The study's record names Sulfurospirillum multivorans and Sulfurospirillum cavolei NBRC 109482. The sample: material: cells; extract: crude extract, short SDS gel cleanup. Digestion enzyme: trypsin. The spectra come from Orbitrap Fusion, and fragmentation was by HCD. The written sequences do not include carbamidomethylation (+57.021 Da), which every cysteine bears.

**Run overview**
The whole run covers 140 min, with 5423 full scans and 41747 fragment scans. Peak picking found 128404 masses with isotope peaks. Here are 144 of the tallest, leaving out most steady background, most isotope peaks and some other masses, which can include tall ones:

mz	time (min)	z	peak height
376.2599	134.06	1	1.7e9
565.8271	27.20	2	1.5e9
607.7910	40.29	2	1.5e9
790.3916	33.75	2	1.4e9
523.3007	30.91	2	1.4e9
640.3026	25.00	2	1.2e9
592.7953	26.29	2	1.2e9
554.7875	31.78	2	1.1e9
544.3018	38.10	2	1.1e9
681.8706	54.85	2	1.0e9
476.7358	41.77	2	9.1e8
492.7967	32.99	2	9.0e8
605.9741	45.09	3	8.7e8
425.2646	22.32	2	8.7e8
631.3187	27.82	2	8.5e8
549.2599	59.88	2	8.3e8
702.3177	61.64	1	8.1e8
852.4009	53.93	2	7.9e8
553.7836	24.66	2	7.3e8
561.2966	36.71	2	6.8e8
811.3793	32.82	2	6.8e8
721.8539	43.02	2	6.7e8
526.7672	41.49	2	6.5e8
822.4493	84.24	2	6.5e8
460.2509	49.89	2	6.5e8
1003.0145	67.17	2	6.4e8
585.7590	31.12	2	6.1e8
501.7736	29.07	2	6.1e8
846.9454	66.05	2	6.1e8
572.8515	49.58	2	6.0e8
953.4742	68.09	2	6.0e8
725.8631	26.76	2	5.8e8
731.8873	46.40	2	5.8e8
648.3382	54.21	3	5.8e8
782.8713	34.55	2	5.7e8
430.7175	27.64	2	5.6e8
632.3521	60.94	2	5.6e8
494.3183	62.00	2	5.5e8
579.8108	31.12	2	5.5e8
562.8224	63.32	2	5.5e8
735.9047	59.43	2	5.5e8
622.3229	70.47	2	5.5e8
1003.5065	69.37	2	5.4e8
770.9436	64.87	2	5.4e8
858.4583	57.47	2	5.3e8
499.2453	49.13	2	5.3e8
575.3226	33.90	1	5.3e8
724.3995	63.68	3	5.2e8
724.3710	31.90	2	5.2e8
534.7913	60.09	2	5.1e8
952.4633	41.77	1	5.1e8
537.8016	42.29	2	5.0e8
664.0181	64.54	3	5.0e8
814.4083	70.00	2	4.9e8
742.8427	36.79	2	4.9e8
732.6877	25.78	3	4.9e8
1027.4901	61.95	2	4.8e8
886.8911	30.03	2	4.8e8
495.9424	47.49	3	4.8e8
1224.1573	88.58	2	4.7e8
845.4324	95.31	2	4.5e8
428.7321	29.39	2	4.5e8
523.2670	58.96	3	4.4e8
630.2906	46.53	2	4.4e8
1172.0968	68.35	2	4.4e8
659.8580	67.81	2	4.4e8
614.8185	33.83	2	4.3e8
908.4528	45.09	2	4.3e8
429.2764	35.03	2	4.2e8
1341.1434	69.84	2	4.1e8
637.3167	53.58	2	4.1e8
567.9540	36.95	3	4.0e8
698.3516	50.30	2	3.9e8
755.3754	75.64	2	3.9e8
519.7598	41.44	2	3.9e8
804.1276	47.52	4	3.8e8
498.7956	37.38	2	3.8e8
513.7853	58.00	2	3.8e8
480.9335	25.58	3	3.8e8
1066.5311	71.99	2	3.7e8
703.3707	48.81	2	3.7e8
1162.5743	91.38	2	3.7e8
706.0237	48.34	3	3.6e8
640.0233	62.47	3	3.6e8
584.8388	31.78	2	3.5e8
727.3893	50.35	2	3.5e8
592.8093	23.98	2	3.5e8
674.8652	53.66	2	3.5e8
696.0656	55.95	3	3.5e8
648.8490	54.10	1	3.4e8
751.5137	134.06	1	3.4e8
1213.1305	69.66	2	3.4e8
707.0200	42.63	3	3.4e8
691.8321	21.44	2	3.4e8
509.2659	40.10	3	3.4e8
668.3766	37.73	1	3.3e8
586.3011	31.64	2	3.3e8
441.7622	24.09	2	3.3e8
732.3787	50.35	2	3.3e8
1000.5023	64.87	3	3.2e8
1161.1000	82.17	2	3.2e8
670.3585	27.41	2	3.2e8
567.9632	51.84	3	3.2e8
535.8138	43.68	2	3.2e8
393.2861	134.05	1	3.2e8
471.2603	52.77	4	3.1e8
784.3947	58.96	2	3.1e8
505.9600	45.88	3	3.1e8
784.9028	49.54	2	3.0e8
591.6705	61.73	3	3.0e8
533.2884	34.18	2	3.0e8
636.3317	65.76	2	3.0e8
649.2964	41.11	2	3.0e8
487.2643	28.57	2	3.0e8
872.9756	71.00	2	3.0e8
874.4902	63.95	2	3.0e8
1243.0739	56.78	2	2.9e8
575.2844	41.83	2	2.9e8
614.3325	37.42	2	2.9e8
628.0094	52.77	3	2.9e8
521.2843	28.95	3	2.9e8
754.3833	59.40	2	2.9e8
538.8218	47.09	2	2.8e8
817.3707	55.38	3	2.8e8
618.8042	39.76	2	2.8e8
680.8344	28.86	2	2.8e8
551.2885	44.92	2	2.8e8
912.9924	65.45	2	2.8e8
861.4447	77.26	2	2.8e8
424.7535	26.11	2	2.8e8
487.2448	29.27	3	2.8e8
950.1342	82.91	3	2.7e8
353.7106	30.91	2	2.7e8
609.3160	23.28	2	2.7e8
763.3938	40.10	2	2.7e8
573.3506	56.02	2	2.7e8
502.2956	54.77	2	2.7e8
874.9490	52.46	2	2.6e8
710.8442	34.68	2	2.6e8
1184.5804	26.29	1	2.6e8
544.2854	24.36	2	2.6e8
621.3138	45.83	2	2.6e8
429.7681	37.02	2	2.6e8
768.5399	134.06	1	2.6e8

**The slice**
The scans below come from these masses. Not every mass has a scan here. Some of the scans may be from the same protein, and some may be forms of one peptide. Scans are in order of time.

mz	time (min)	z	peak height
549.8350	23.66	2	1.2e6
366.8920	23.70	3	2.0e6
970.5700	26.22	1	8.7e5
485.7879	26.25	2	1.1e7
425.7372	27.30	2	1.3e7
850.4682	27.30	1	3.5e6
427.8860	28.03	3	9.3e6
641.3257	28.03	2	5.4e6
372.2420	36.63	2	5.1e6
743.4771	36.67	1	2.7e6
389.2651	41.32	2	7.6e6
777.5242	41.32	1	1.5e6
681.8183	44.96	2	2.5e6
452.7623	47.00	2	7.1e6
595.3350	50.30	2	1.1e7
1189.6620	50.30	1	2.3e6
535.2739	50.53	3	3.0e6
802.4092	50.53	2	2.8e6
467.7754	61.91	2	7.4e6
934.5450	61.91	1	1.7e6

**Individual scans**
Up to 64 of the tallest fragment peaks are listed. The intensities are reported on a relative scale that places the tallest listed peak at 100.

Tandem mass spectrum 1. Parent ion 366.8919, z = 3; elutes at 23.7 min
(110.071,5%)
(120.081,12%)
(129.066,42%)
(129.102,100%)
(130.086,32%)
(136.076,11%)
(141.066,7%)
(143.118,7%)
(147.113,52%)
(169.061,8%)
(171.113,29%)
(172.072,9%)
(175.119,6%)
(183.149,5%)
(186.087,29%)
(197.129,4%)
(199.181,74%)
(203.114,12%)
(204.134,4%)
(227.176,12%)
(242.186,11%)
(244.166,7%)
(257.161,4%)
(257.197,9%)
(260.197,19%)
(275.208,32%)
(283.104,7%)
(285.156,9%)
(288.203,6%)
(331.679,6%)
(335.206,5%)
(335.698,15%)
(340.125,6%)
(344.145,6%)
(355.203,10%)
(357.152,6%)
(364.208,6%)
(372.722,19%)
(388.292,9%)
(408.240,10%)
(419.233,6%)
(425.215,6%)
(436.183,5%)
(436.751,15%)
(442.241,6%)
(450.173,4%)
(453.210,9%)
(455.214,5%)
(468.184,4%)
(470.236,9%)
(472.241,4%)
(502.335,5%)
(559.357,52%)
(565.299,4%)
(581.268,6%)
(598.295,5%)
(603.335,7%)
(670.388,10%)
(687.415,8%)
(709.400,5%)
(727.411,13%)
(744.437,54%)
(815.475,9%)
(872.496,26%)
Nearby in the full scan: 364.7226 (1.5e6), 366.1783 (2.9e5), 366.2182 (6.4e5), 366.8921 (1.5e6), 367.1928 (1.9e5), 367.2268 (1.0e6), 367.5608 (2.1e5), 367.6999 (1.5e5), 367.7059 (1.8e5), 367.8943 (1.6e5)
Sequence: ILGAGQGNIKK, probability 99%
Assigned peaks: 147.11 is y1, 275.21 is y2, 388.29 is y3, 502.34 is y4, 559.36 is y5, 687.42 is y6, 744.44 is y7, 372.72 is y7^2, 815.48 is y8, 408.24 is y8^2, 872.50 is y9, 436.75 is y9^2, 227.18 is b2, 129.10 is y1-H2O, 130.09 is y1-NH3, 257.20 is y2-H2O, 670.39 is y6-NH3, 335.70 is y6-NH3^2, 727.41 is y7-NH3, 364.21 is y7-NH3^2, 199.18 is a2, 129.07 is internal-GA, 143.12 is internal-LG-CO, 171.11 is internal-LG, 172.07 is internal-GN, 186.09 is internal-GQ, 242.19 is internal-IK, 285.16 is internal-GNI, 357.15 is internal-GQGN

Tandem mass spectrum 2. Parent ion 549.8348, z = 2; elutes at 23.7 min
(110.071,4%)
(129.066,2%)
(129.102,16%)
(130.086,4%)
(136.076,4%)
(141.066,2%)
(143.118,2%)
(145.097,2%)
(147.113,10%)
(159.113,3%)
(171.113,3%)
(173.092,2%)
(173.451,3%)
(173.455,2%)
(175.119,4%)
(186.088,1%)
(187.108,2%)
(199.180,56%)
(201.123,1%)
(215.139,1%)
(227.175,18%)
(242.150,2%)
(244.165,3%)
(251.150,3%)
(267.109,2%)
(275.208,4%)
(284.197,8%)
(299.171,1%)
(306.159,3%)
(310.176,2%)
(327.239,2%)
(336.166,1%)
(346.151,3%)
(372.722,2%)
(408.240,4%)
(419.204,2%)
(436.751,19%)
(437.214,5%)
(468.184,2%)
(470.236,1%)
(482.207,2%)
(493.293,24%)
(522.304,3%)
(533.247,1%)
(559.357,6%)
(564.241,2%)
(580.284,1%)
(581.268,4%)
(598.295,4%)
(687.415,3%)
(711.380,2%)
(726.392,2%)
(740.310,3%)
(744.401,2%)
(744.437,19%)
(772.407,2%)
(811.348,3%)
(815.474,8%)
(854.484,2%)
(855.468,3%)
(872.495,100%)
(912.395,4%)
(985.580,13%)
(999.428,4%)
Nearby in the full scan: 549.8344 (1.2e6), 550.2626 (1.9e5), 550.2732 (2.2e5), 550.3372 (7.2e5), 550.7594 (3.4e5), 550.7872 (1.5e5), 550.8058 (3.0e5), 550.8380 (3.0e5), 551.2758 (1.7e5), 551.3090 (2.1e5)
Same neutral mass as scan 1, in a different charge state and at about the same time. The peaks in common include that scan's y5, y6, y7, y7^2, y8, y8^2, y9 and y9^2.
Sequence: ILGAGQGNIKK, probability 99%
Assigned peaks: 147.11 is y1, 275.21 is y2, 559.36 is y5, 687.42 is y6, 744.44 is y7, 372.72 is y7^2, 815.47 is y8, 408.24 is y8^2, 872.50 is y9, 436.75 is y9^2, 985.58 is y10, 493.29 is y10^2, 227.18 is b2, 284.20 is b3, 711.38 is b8, 129.10 is y1-H2O, 130.09 is y1-NH3, 855.47 is y9-NH3, 522.30 is b6-H2O, 199.18 is a2, 129.07 is internal-GA, 143.12 is internal-LG-CO, 171.11 is internal-LG, 186.09 is internal-GQ, 242.15 is internal-LGA, 299.17 is internal-LGAG

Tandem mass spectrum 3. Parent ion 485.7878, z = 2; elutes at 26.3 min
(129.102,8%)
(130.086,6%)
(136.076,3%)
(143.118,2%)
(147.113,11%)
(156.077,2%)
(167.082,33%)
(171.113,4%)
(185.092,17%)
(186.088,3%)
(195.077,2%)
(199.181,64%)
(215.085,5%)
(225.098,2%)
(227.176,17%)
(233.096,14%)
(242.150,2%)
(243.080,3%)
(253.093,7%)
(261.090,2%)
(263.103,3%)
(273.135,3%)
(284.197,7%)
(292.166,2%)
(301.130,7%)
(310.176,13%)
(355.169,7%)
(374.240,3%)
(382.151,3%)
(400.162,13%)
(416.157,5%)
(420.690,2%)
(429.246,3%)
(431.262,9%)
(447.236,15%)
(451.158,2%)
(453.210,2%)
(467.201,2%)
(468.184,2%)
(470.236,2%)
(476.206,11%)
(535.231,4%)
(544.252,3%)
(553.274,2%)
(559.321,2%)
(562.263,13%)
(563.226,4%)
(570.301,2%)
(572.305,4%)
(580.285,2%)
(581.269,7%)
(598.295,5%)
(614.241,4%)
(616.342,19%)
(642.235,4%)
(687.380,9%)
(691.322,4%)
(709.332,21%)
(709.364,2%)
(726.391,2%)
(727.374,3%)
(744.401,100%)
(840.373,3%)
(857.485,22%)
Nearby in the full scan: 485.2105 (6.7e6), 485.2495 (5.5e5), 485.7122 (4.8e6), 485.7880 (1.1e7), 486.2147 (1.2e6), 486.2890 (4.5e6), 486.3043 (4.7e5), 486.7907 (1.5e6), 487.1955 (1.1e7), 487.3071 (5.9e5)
Relative to scan 1, this peptide measures about 128.09 Da lighter. Shared peaks include that scan's b2 and y1. Moved by the same mass: scan 1's y4 to 374.24 (y3 here), y5 to 431.26 (y4 here), y6 to 559.32 (y5 here), y7 to 616.34 (y6 here), y8 to 687.38 (y7 here).
Sequence: ILGAGQGNIK, probability 99%
Assigned peaks: 147.11 is y1, 374.24 is y3, 431.26 is y4, 559.32 is y5, 616.34 is y6, 687.38 is y7, 744.40 is y8, 857.49 is y9, 429.25 is y9^2, 227.18 is b2, 284.20 is b3, 129.10 is y1-H2O, 130.09 is y1-NH3, 727.37 is y8-NH3, 199.18 is a2, 143.12 is internal-LG-CO, 171.11 is internal-LG, 186.09 is internal-GQ, 242.15 is internal-LGA
Another precursor seems to contribute: EMFDHYK (2+), giving 261.09 is b2, 310.18 is y2, 447.24 is y3, 562.26 is y4, 709.33 is y5, 840.37 is y6

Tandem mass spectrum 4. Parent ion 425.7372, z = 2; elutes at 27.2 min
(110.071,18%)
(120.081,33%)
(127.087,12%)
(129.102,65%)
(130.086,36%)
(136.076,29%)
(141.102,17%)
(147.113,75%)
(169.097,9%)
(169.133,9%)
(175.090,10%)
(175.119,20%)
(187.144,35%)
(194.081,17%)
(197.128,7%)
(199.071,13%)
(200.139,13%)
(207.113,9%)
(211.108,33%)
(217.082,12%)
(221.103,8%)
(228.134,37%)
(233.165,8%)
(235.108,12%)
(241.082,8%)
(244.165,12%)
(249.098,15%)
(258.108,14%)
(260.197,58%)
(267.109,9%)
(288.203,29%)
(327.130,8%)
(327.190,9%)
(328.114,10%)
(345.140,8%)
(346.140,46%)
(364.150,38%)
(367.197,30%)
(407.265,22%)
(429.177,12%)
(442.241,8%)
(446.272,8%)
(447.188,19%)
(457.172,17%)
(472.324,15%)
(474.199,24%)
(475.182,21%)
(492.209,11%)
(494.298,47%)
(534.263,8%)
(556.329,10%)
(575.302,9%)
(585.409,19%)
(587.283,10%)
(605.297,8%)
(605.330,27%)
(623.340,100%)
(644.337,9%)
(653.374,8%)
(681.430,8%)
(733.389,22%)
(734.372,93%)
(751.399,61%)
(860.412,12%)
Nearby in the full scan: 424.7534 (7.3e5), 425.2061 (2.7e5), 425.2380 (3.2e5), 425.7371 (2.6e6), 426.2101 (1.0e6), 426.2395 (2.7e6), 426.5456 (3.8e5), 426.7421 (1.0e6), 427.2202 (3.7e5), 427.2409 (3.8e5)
Sequence: VQESFIK, probability 99%
Assigned peaks: 147.11 is y1, 260.20 is y2, 407.27 is y3, 494.30 is y4, 623.34 is y5, 751.40 is y6, 228.13 is b2, 129.10 is y1-H2O, 130.09 is y1-NH3, 605.33 is y5-H2O, 733.39 is y6-H2O, 734.37 is y6-NH3, 367.20 is y6-H2O^2, 211.11 is b2-NH3, 200.14 is a2, 199.07 is internal-ES-H2O, 207.11 is internal-SF-CO, 217.08 is internal-ES, 235.11 is internal-SF, 258.11 is internal-QE, 327.13 is internal-QES-H2O, 345.14 is internal-QES, 346.14 is internal-ESF-H2O, 364.15 is internal-ESF, 492.21 is internal-QESF, 120.08 is imm. F

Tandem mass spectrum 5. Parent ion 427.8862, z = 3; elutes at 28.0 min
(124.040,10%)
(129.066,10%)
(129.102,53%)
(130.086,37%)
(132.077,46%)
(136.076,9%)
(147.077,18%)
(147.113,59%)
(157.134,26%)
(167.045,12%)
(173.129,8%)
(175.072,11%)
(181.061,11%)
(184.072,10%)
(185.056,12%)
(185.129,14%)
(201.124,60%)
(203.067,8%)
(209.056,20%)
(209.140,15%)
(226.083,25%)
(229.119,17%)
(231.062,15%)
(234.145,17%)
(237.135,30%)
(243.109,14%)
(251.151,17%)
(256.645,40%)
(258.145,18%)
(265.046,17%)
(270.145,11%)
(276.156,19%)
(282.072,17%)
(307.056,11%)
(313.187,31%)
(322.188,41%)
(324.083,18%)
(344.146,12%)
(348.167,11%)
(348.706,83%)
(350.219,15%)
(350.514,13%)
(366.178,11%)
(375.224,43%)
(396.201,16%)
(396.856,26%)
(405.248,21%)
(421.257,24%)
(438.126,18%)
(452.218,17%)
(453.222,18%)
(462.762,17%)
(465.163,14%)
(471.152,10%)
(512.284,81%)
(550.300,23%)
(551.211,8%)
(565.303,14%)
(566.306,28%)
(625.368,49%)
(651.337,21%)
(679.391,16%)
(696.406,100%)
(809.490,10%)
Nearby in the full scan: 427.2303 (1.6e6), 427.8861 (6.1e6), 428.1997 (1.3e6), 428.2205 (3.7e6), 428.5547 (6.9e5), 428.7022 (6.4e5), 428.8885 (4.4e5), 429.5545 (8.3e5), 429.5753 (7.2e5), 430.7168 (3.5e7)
Sequence: NQDDIALHVEK, probability 99%
Assigned peaks: 147.11 is y1, 276.16 is y2, 375.22 is y3, 512.28 is y4, 256.65 is y4^2, 625.37 is y5, 313.19 is y5^2, 696.41 is y6, 348.71 is y6^2, 809.49 is y7, 405.25 is y7^2, 462.76 is y8^2, 243.11 is b2, 129.10 is y1-H2O, 130.09 is y1-NH3, 258.15 is y2-H2O, 226.08 is b2-NH3, 157.13 is internal-IA-CO, 185.13 is internal-IA, 201.12 is internal-DI-CO, 203.07 is internal-DD-CO, 209.14 is internal-HV-CO, 229.12 is internal-DI, 231.06 is internal-DD, 237.14 is internal-HV, 251.15 is internal-LH, 322.19 is internal-ALH, 344.15 is internal-DDI, 348.17 is internal-HVE-H2O, 350.22 is internal-LHV, 366.18 is internal-HVE, 421.26 is internal-ALHV

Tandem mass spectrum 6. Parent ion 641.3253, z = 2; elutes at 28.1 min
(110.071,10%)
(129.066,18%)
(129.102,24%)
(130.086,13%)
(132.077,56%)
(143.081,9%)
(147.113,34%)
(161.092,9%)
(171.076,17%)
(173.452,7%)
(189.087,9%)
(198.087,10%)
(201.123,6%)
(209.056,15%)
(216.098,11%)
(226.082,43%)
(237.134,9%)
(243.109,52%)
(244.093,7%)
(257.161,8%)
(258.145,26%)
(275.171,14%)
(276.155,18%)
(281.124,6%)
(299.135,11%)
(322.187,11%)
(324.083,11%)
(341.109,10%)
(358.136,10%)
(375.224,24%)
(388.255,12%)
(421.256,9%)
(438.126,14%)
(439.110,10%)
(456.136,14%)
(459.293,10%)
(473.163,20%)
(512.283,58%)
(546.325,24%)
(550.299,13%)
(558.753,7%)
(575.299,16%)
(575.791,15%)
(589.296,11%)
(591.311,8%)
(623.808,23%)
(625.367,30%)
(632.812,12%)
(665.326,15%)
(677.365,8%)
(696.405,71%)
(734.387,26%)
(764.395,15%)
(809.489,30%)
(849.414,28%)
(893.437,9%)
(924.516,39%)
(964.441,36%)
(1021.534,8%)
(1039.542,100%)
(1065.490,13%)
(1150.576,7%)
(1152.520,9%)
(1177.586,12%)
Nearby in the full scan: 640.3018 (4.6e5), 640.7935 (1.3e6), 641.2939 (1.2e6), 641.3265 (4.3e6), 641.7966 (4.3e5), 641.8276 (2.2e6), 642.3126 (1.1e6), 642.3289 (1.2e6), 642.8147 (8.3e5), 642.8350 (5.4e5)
Same neutral mass as scan 5, at another charge and at about the same time. Shared peaks include that scan's b2, y1, y2, y3, y4, y5, y6 and y7.
Sequence: NQDDIALHVEK, probability 99%
Assigned peaks: 147.11 is y1, 276.16 is y2, 375.22 is y3, 512.28 is y4, 625.37 is y5, 696.41 is y6, 809.49 is y7, 924.52 is y8, 1039.54 is y9, 243.11 is b2, 358.14 is b3, 473.16 is b4, 129.10 is y1-H2O, 130.09 is y1-NH3, 258.15 is y2-H2O, 1021.53 is y9-H2O, 1150.58 is y10-NH3, 575.30 is y10-H2O^2, 575.79 is y10-NH3^2, 226.08 is b2-NH3, 341.11 is b3-NH3, 456.14 is b4-NH3, 632.81 is p-NH3^2, 237.13 is internal-HV, 244.09 is internal-QD, 322.19 is internal-ALH, 421.26 is internal-ALHV, 110.07 is imm. H
Another precursor seems to contribute: GASTNDGMSALQK (2+), giving 129.07 is b2, 216.10 is b3, 275.17 is y2, 388.26 is y3, 459.29 is y4, 546.33 is y5, 677.37 is y6, 734.39 is y7, 849.41 is y8

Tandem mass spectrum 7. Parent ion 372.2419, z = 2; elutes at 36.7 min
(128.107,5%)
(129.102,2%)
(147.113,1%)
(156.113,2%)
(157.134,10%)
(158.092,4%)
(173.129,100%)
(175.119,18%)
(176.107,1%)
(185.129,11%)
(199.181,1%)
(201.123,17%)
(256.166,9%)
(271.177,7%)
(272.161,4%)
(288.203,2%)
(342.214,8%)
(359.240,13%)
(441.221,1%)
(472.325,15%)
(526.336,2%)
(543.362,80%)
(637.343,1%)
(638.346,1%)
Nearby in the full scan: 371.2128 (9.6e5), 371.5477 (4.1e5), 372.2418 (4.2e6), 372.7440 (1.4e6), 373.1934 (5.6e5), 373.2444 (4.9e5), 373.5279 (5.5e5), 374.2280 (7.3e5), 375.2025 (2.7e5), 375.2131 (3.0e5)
Sequence: SIAIALR, probability 99%
Assigned peaks: 175.12 is y1, 288.20 is y2, 359.24 is y3, 472.33 is y4, 543.36 is y5, 201.12 is b2, 272.16 is b3, 158.09 is y1-NH3, 271.18 is y2-NH3, 342.21 is y3-NH3, 526.34 is y5-NH3, 173.13 is a2, 157.13 is internal-IA-CO, 185.13 is internal-IA, 256.17 is internal-AIA

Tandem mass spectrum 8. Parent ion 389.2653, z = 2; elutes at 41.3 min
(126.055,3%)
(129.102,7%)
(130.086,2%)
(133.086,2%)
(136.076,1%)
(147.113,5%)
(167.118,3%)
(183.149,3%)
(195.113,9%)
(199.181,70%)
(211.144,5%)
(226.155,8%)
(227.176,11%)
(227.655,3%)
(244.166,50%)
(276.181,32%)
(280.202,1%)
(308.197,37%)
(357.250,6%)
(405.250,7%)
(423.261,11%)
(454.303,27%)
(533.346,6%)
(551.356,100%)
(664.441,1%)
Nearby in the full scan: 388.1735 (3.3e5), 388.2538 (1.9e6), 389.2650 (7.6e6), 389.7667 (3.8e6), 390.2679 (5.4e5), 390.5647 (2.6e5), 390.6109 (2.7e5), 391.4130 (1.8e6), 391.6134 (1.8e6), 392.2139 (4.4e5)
Sequence: LLPPLPK, probability 99%
Assigned peaks: 147.11 is y1, 244.17 is y2, 357.25 is y3, 454.30 is y4, 227.66 is y4^2, 551.36 is y5, 276.18 is y5^2, 664.44 is y6, 227.18 is b2, 129.10 is y1-H2O, 130.09 is y1-NH3, 226.16 is y2-H2O, 199.18 is a2, 167.12 is internal-PP-CO, 183.15 is internal-LP-CO, 195.11 is internal-PP, 211.14 is internal-LP, 308.20 is internal-LPP, 405.25 is internal-PPLP

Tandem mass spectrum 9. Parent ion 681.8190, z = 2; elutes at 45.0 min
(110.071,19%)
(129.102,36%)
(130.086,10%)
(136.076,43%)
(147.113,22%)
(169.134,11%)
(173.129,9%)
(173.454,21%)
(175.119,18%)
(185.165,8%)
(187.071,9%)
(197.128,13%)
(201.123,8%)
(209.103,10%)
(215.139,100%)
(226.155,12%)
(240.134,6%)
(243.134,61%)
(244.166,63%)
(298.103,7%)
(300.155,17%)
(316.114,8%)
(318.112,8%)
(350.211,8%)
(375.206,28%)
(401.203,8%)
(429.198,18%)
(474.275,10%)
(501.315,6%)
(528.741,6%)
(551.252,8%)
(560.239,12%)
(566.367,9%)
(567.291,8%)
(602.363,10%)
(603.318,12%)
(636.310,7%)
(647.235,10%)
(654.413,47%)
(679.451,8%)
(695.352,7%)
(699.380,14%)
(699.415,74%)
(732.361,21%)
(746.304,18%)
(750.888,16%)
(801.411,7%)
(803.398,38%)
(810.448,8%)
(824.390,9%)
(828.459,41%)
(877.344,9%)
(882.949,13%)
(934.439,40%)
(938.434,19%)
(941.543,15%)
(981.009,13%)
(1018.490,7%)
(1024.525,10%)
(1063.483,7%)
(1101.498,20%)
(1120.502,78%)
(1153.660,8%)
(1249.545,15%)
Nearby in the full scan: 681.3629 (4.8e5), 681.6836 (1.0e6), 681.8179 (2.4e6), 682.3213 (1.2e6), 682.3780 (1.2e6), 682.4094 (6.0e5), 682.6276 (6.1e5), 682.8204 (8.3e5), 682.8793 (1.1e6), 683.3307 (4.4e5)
Sequence: LEGEMAEEVMPK, probability 99%
Assigned peaks: 147.11 is y1, 244.17 is y2, 375.21 is y3, 474.28 is y4, 603.32 is y5, 732.36 is y6, 803.40 is y7, 934.44 is y8, 1063.48 is y9, 1120.50 is y10, 1249.55 is y11, 243.13 is b2, 300.16 is b3, 429.20 is b4, 560.24 is b5, 129.10 is y1-H2O, 130.09 is y1-NH3, 226.16 is y2-H2O, 215.14 is a2, 401.20 is a4, 187.07 is internal-EG, 298.10 is internal-EGE-H2O, 316.11 is internal-EGE, 318.11 is internal-GEM

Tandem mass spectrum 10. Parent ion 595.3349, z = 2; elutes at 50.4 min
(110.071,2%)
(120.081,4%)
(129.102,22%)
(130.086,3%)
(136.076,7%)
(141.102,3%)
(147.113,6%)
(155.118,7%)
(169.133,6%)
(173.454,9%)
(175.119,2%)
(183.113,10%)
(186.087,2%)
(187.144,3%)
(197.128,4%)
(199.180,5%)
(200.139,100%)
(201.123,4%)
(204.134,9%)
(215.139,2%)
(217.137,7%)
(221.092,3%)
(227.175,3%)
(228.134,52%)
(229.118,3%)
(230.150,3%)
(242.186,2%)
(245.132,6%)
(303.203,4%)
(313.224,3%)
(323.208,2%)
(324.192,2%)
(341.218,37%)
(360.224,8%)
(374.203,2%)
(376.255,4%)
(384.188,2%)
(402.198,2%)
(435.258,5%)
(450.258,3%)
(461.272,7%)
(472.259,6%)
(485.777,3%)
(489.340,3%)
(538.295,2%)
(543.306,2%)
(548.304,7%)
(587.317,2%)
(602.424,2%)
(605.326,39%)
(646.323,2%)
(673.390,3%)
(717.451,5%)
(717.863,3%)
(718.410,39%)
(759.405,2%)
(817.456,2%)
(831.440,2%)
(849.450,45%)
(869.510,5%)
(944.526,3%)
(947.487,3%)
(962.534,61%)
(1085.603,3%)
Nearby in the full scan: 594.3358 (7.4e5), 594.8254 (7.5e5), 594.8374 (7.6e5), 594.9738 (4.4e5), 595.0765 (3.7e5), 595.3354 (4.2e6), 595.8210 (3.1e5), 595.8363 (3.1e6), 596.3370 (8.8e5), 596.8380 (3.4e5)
Sequence: NILMIGSTGVGK, probability 99%
Assigned peaks: 147.11 is y1, 204.13 is y2, 303.20 is y3, 360.22 is y4, 461.27 is y5, 548.30 is y6, 605.33 is y7, 718.41 is y8, 849.45 is y9, 962.53 is y10, 228.13 is b2, 341.22 is b3, 472.26 is b4, 129.10 is y1-H2O, 130.09 is y1-NH3, 587.32 is y7-H2O, 831.44 is y9-H2O, 944.53 is y10-H2O, 323.21 is b3-H2O, 324.19 is b3-NH3, 200.14 is a2, 313.22 is a3, 199.18 is internal-IL-CO, 217.14 is internal-LM-CO, 227.18 is internal-IL, 245.13 is internal-LM

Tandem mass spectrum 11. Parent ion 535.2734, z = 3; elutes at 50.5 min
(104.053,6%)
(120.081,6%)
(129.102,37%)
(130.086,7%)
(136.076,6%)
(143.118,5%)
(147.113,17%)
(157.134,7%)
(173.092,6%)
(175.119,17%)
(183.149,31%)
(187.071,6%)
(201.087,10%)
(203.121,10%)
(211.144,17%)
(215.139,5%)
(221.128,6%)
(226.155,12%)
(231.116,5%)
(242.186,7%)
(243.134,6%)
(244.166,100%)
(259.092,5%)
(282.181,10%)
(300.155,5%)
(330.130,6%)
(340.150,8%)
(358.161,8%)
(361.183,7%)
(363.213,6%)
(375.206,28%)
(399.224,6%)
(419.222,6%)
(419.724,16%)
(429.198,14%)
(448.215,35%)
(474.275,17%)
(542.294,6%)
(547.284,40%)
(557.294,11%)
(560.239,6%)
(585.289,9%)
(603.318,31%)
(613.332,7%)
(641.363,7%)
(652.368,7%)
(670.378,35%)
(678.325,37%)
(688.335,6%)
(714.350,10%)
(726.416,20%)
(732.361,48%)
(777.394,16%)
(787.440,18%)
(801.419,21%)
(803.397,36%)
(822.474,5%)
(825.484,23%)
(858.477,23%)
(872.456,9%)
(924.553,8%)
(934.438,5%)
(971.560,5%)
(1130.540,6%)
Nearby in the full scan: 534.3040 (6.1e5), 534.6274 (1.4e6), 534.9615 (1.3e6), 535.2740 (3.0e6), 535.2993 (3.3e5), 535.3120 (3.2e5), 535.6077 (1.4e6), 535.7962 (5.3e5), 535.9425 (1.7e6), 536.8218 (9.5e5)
Against scan 9, the neutral mass is about 241.17 Da heavier. Recurring here: scan 9's y1, y2, y3, y4, y5, y6, y7 and y8. Moved by the same mass: scan 9's b4 to 670.38 (b6 here), b5 to 801.42 (b7 here).
Sequence: LKLEGEMAEEVMPK, probability 99%
Assigned peaks: 147.11 is y1, 244.17 is y2, 375.21 is y3, 474.28 is y4, 603.32 is y5, 732.36 is y6, 803.40 is y7, 934.44 is y8, 242.19 is b2, 670.38 is b6, 801.42 is b7, 872.46 is b8, 1130.54 is b10, 129.10 is y1-H2O, 130.09 is y1-NH3, 226.16 is y2-H2O, 714.35 is y6-H2O, 652.37 is b6-H2O, 173.09 is internal-AE-CO, 187.07 is internal-EG, 201.09 is internal-AE, 203.12 is internal-VM-CO, 215.14 is internal-LE-CO, 231.12 is internal-VM, 243.13 is internal-LE, 259.09 is internal-EE, 300.16 is internal-LEG, 330.13 is internal-AEE, 340.15 is internal-EEV-H2O, 358.16 is internal-EEV, 429.20 is internal-LEGE, 104.05 is imm. M

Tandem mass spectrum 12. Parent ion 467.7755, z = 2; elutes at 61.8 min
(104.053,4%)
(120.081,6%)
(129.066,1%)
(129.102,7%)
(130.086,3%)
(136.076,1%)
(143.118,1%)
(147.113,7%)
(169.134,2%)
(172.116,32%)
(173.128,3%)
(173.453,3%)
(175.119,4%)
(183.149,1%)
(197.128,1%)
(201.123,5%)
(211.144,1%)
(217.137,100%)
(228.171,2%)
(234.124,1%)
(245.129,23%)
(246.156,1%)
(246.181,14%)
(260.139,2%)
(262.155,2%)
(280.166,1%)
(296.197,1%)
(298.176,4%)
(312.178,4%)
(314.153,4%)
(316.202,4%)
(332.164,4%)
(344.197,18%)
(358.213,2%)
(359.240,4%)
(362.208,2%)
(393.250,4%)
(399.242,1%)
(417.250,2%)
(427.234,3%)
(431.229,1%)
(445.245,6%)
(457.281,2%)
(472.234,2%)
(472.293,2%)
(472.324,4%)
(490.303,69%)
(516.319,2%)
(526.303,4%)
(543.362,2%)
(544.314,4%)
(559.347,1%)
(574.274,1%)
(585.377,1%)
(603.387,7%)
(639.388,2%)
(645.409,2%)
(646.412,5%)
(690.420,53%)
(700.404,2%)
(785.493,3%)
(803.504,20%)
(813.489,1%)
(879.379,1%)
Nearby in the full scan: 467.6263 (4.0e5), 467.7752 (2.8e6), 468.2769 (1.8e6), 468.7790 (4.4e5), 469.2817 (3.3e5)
Sequence: MLSLPFVK, probability 99%
Assigned peaks: 147.11 is y1, 246.18 is y2, 393.25 is y3, 490.30 is y4, 603.39 is y5, 690.42 is y6, 803.50 is y7, 245.13 is b2, 332.16 is b3, 445.25 is b4, 129.10 is y1-H2O, 130.09 is y1-NH3, 228.17 is y2-H2O, 472.29 is y4-H2O, 785.49 is y7-H2O, 314.15 is b3-H2O, 427.23 is b4-H2O, 217.14 is a2, 417.25 is a4, 173.13 is internal-LS-CO, 183.15 is internal-LP-CO, 201.12 is internal-LS, 211.14 is internal-LP, 280.17 is internal-SLP-H2O, 298.18 is internal-SLP, 344.20 is internal-PFV, 358.21 is internal-LPF, 457.28 is internal-LPFV, 104.05 is imm. M, 120.08 is imm. F

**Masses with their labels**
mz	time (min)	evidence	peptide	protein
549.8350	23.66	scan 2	ILGAGQGNIKK	hslU
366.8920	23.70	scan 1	ILGAGQGNIKK	hslU
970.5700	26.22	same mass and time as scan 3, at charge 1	ILGAGQGNIK	hslU
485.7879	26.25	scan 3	ILGAGQGNIK	hslU
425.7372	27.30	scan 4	VQESFIK	hslU
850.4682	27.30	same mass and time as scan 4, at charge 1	VQESFIK	hslU
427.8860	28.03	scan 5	NQDDIALHVEK	hslU
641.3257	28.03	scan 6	NQDDIALHVEK	hslU
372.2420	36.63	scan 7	SIAIALR	hslU
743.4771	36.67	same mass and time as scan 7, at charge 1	SIAIALR	hslU
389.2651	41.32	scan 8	LLPPLPK	hslU
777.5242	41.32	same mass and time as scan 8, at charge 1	LLPPLPK	hslU
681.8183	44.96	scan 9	LEGEMAEEVMPK	hslU
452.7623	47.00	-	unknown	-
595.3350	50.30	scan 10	NILMIGSTGVGK	hslU
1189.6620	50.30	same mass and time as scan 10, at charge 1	NILMIGSTGVGK	hslU
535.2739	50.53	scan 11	LKLEGEMAEEVMPK	hslU
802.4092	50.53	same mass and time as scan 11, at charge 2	LKLEGEMAEEVMPK	hslU
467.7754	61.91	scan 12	MLSLPFVK	hslU
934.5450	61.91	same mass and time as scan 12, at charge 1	MLSLPFVK	hslU

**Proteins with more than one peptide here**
- Scans 1, 2, 3, 4, 5, 6, 7, 8, 9, 10, 11 and 12: 10 peptides of ATP-dependent hsl protease ATP-binding subunit HslU (hslU, A0AA86ANB9). These scans cover residues 25-31, 37-62, 72-79, 118-128, 134-140 and 194-211 of its 441 residues.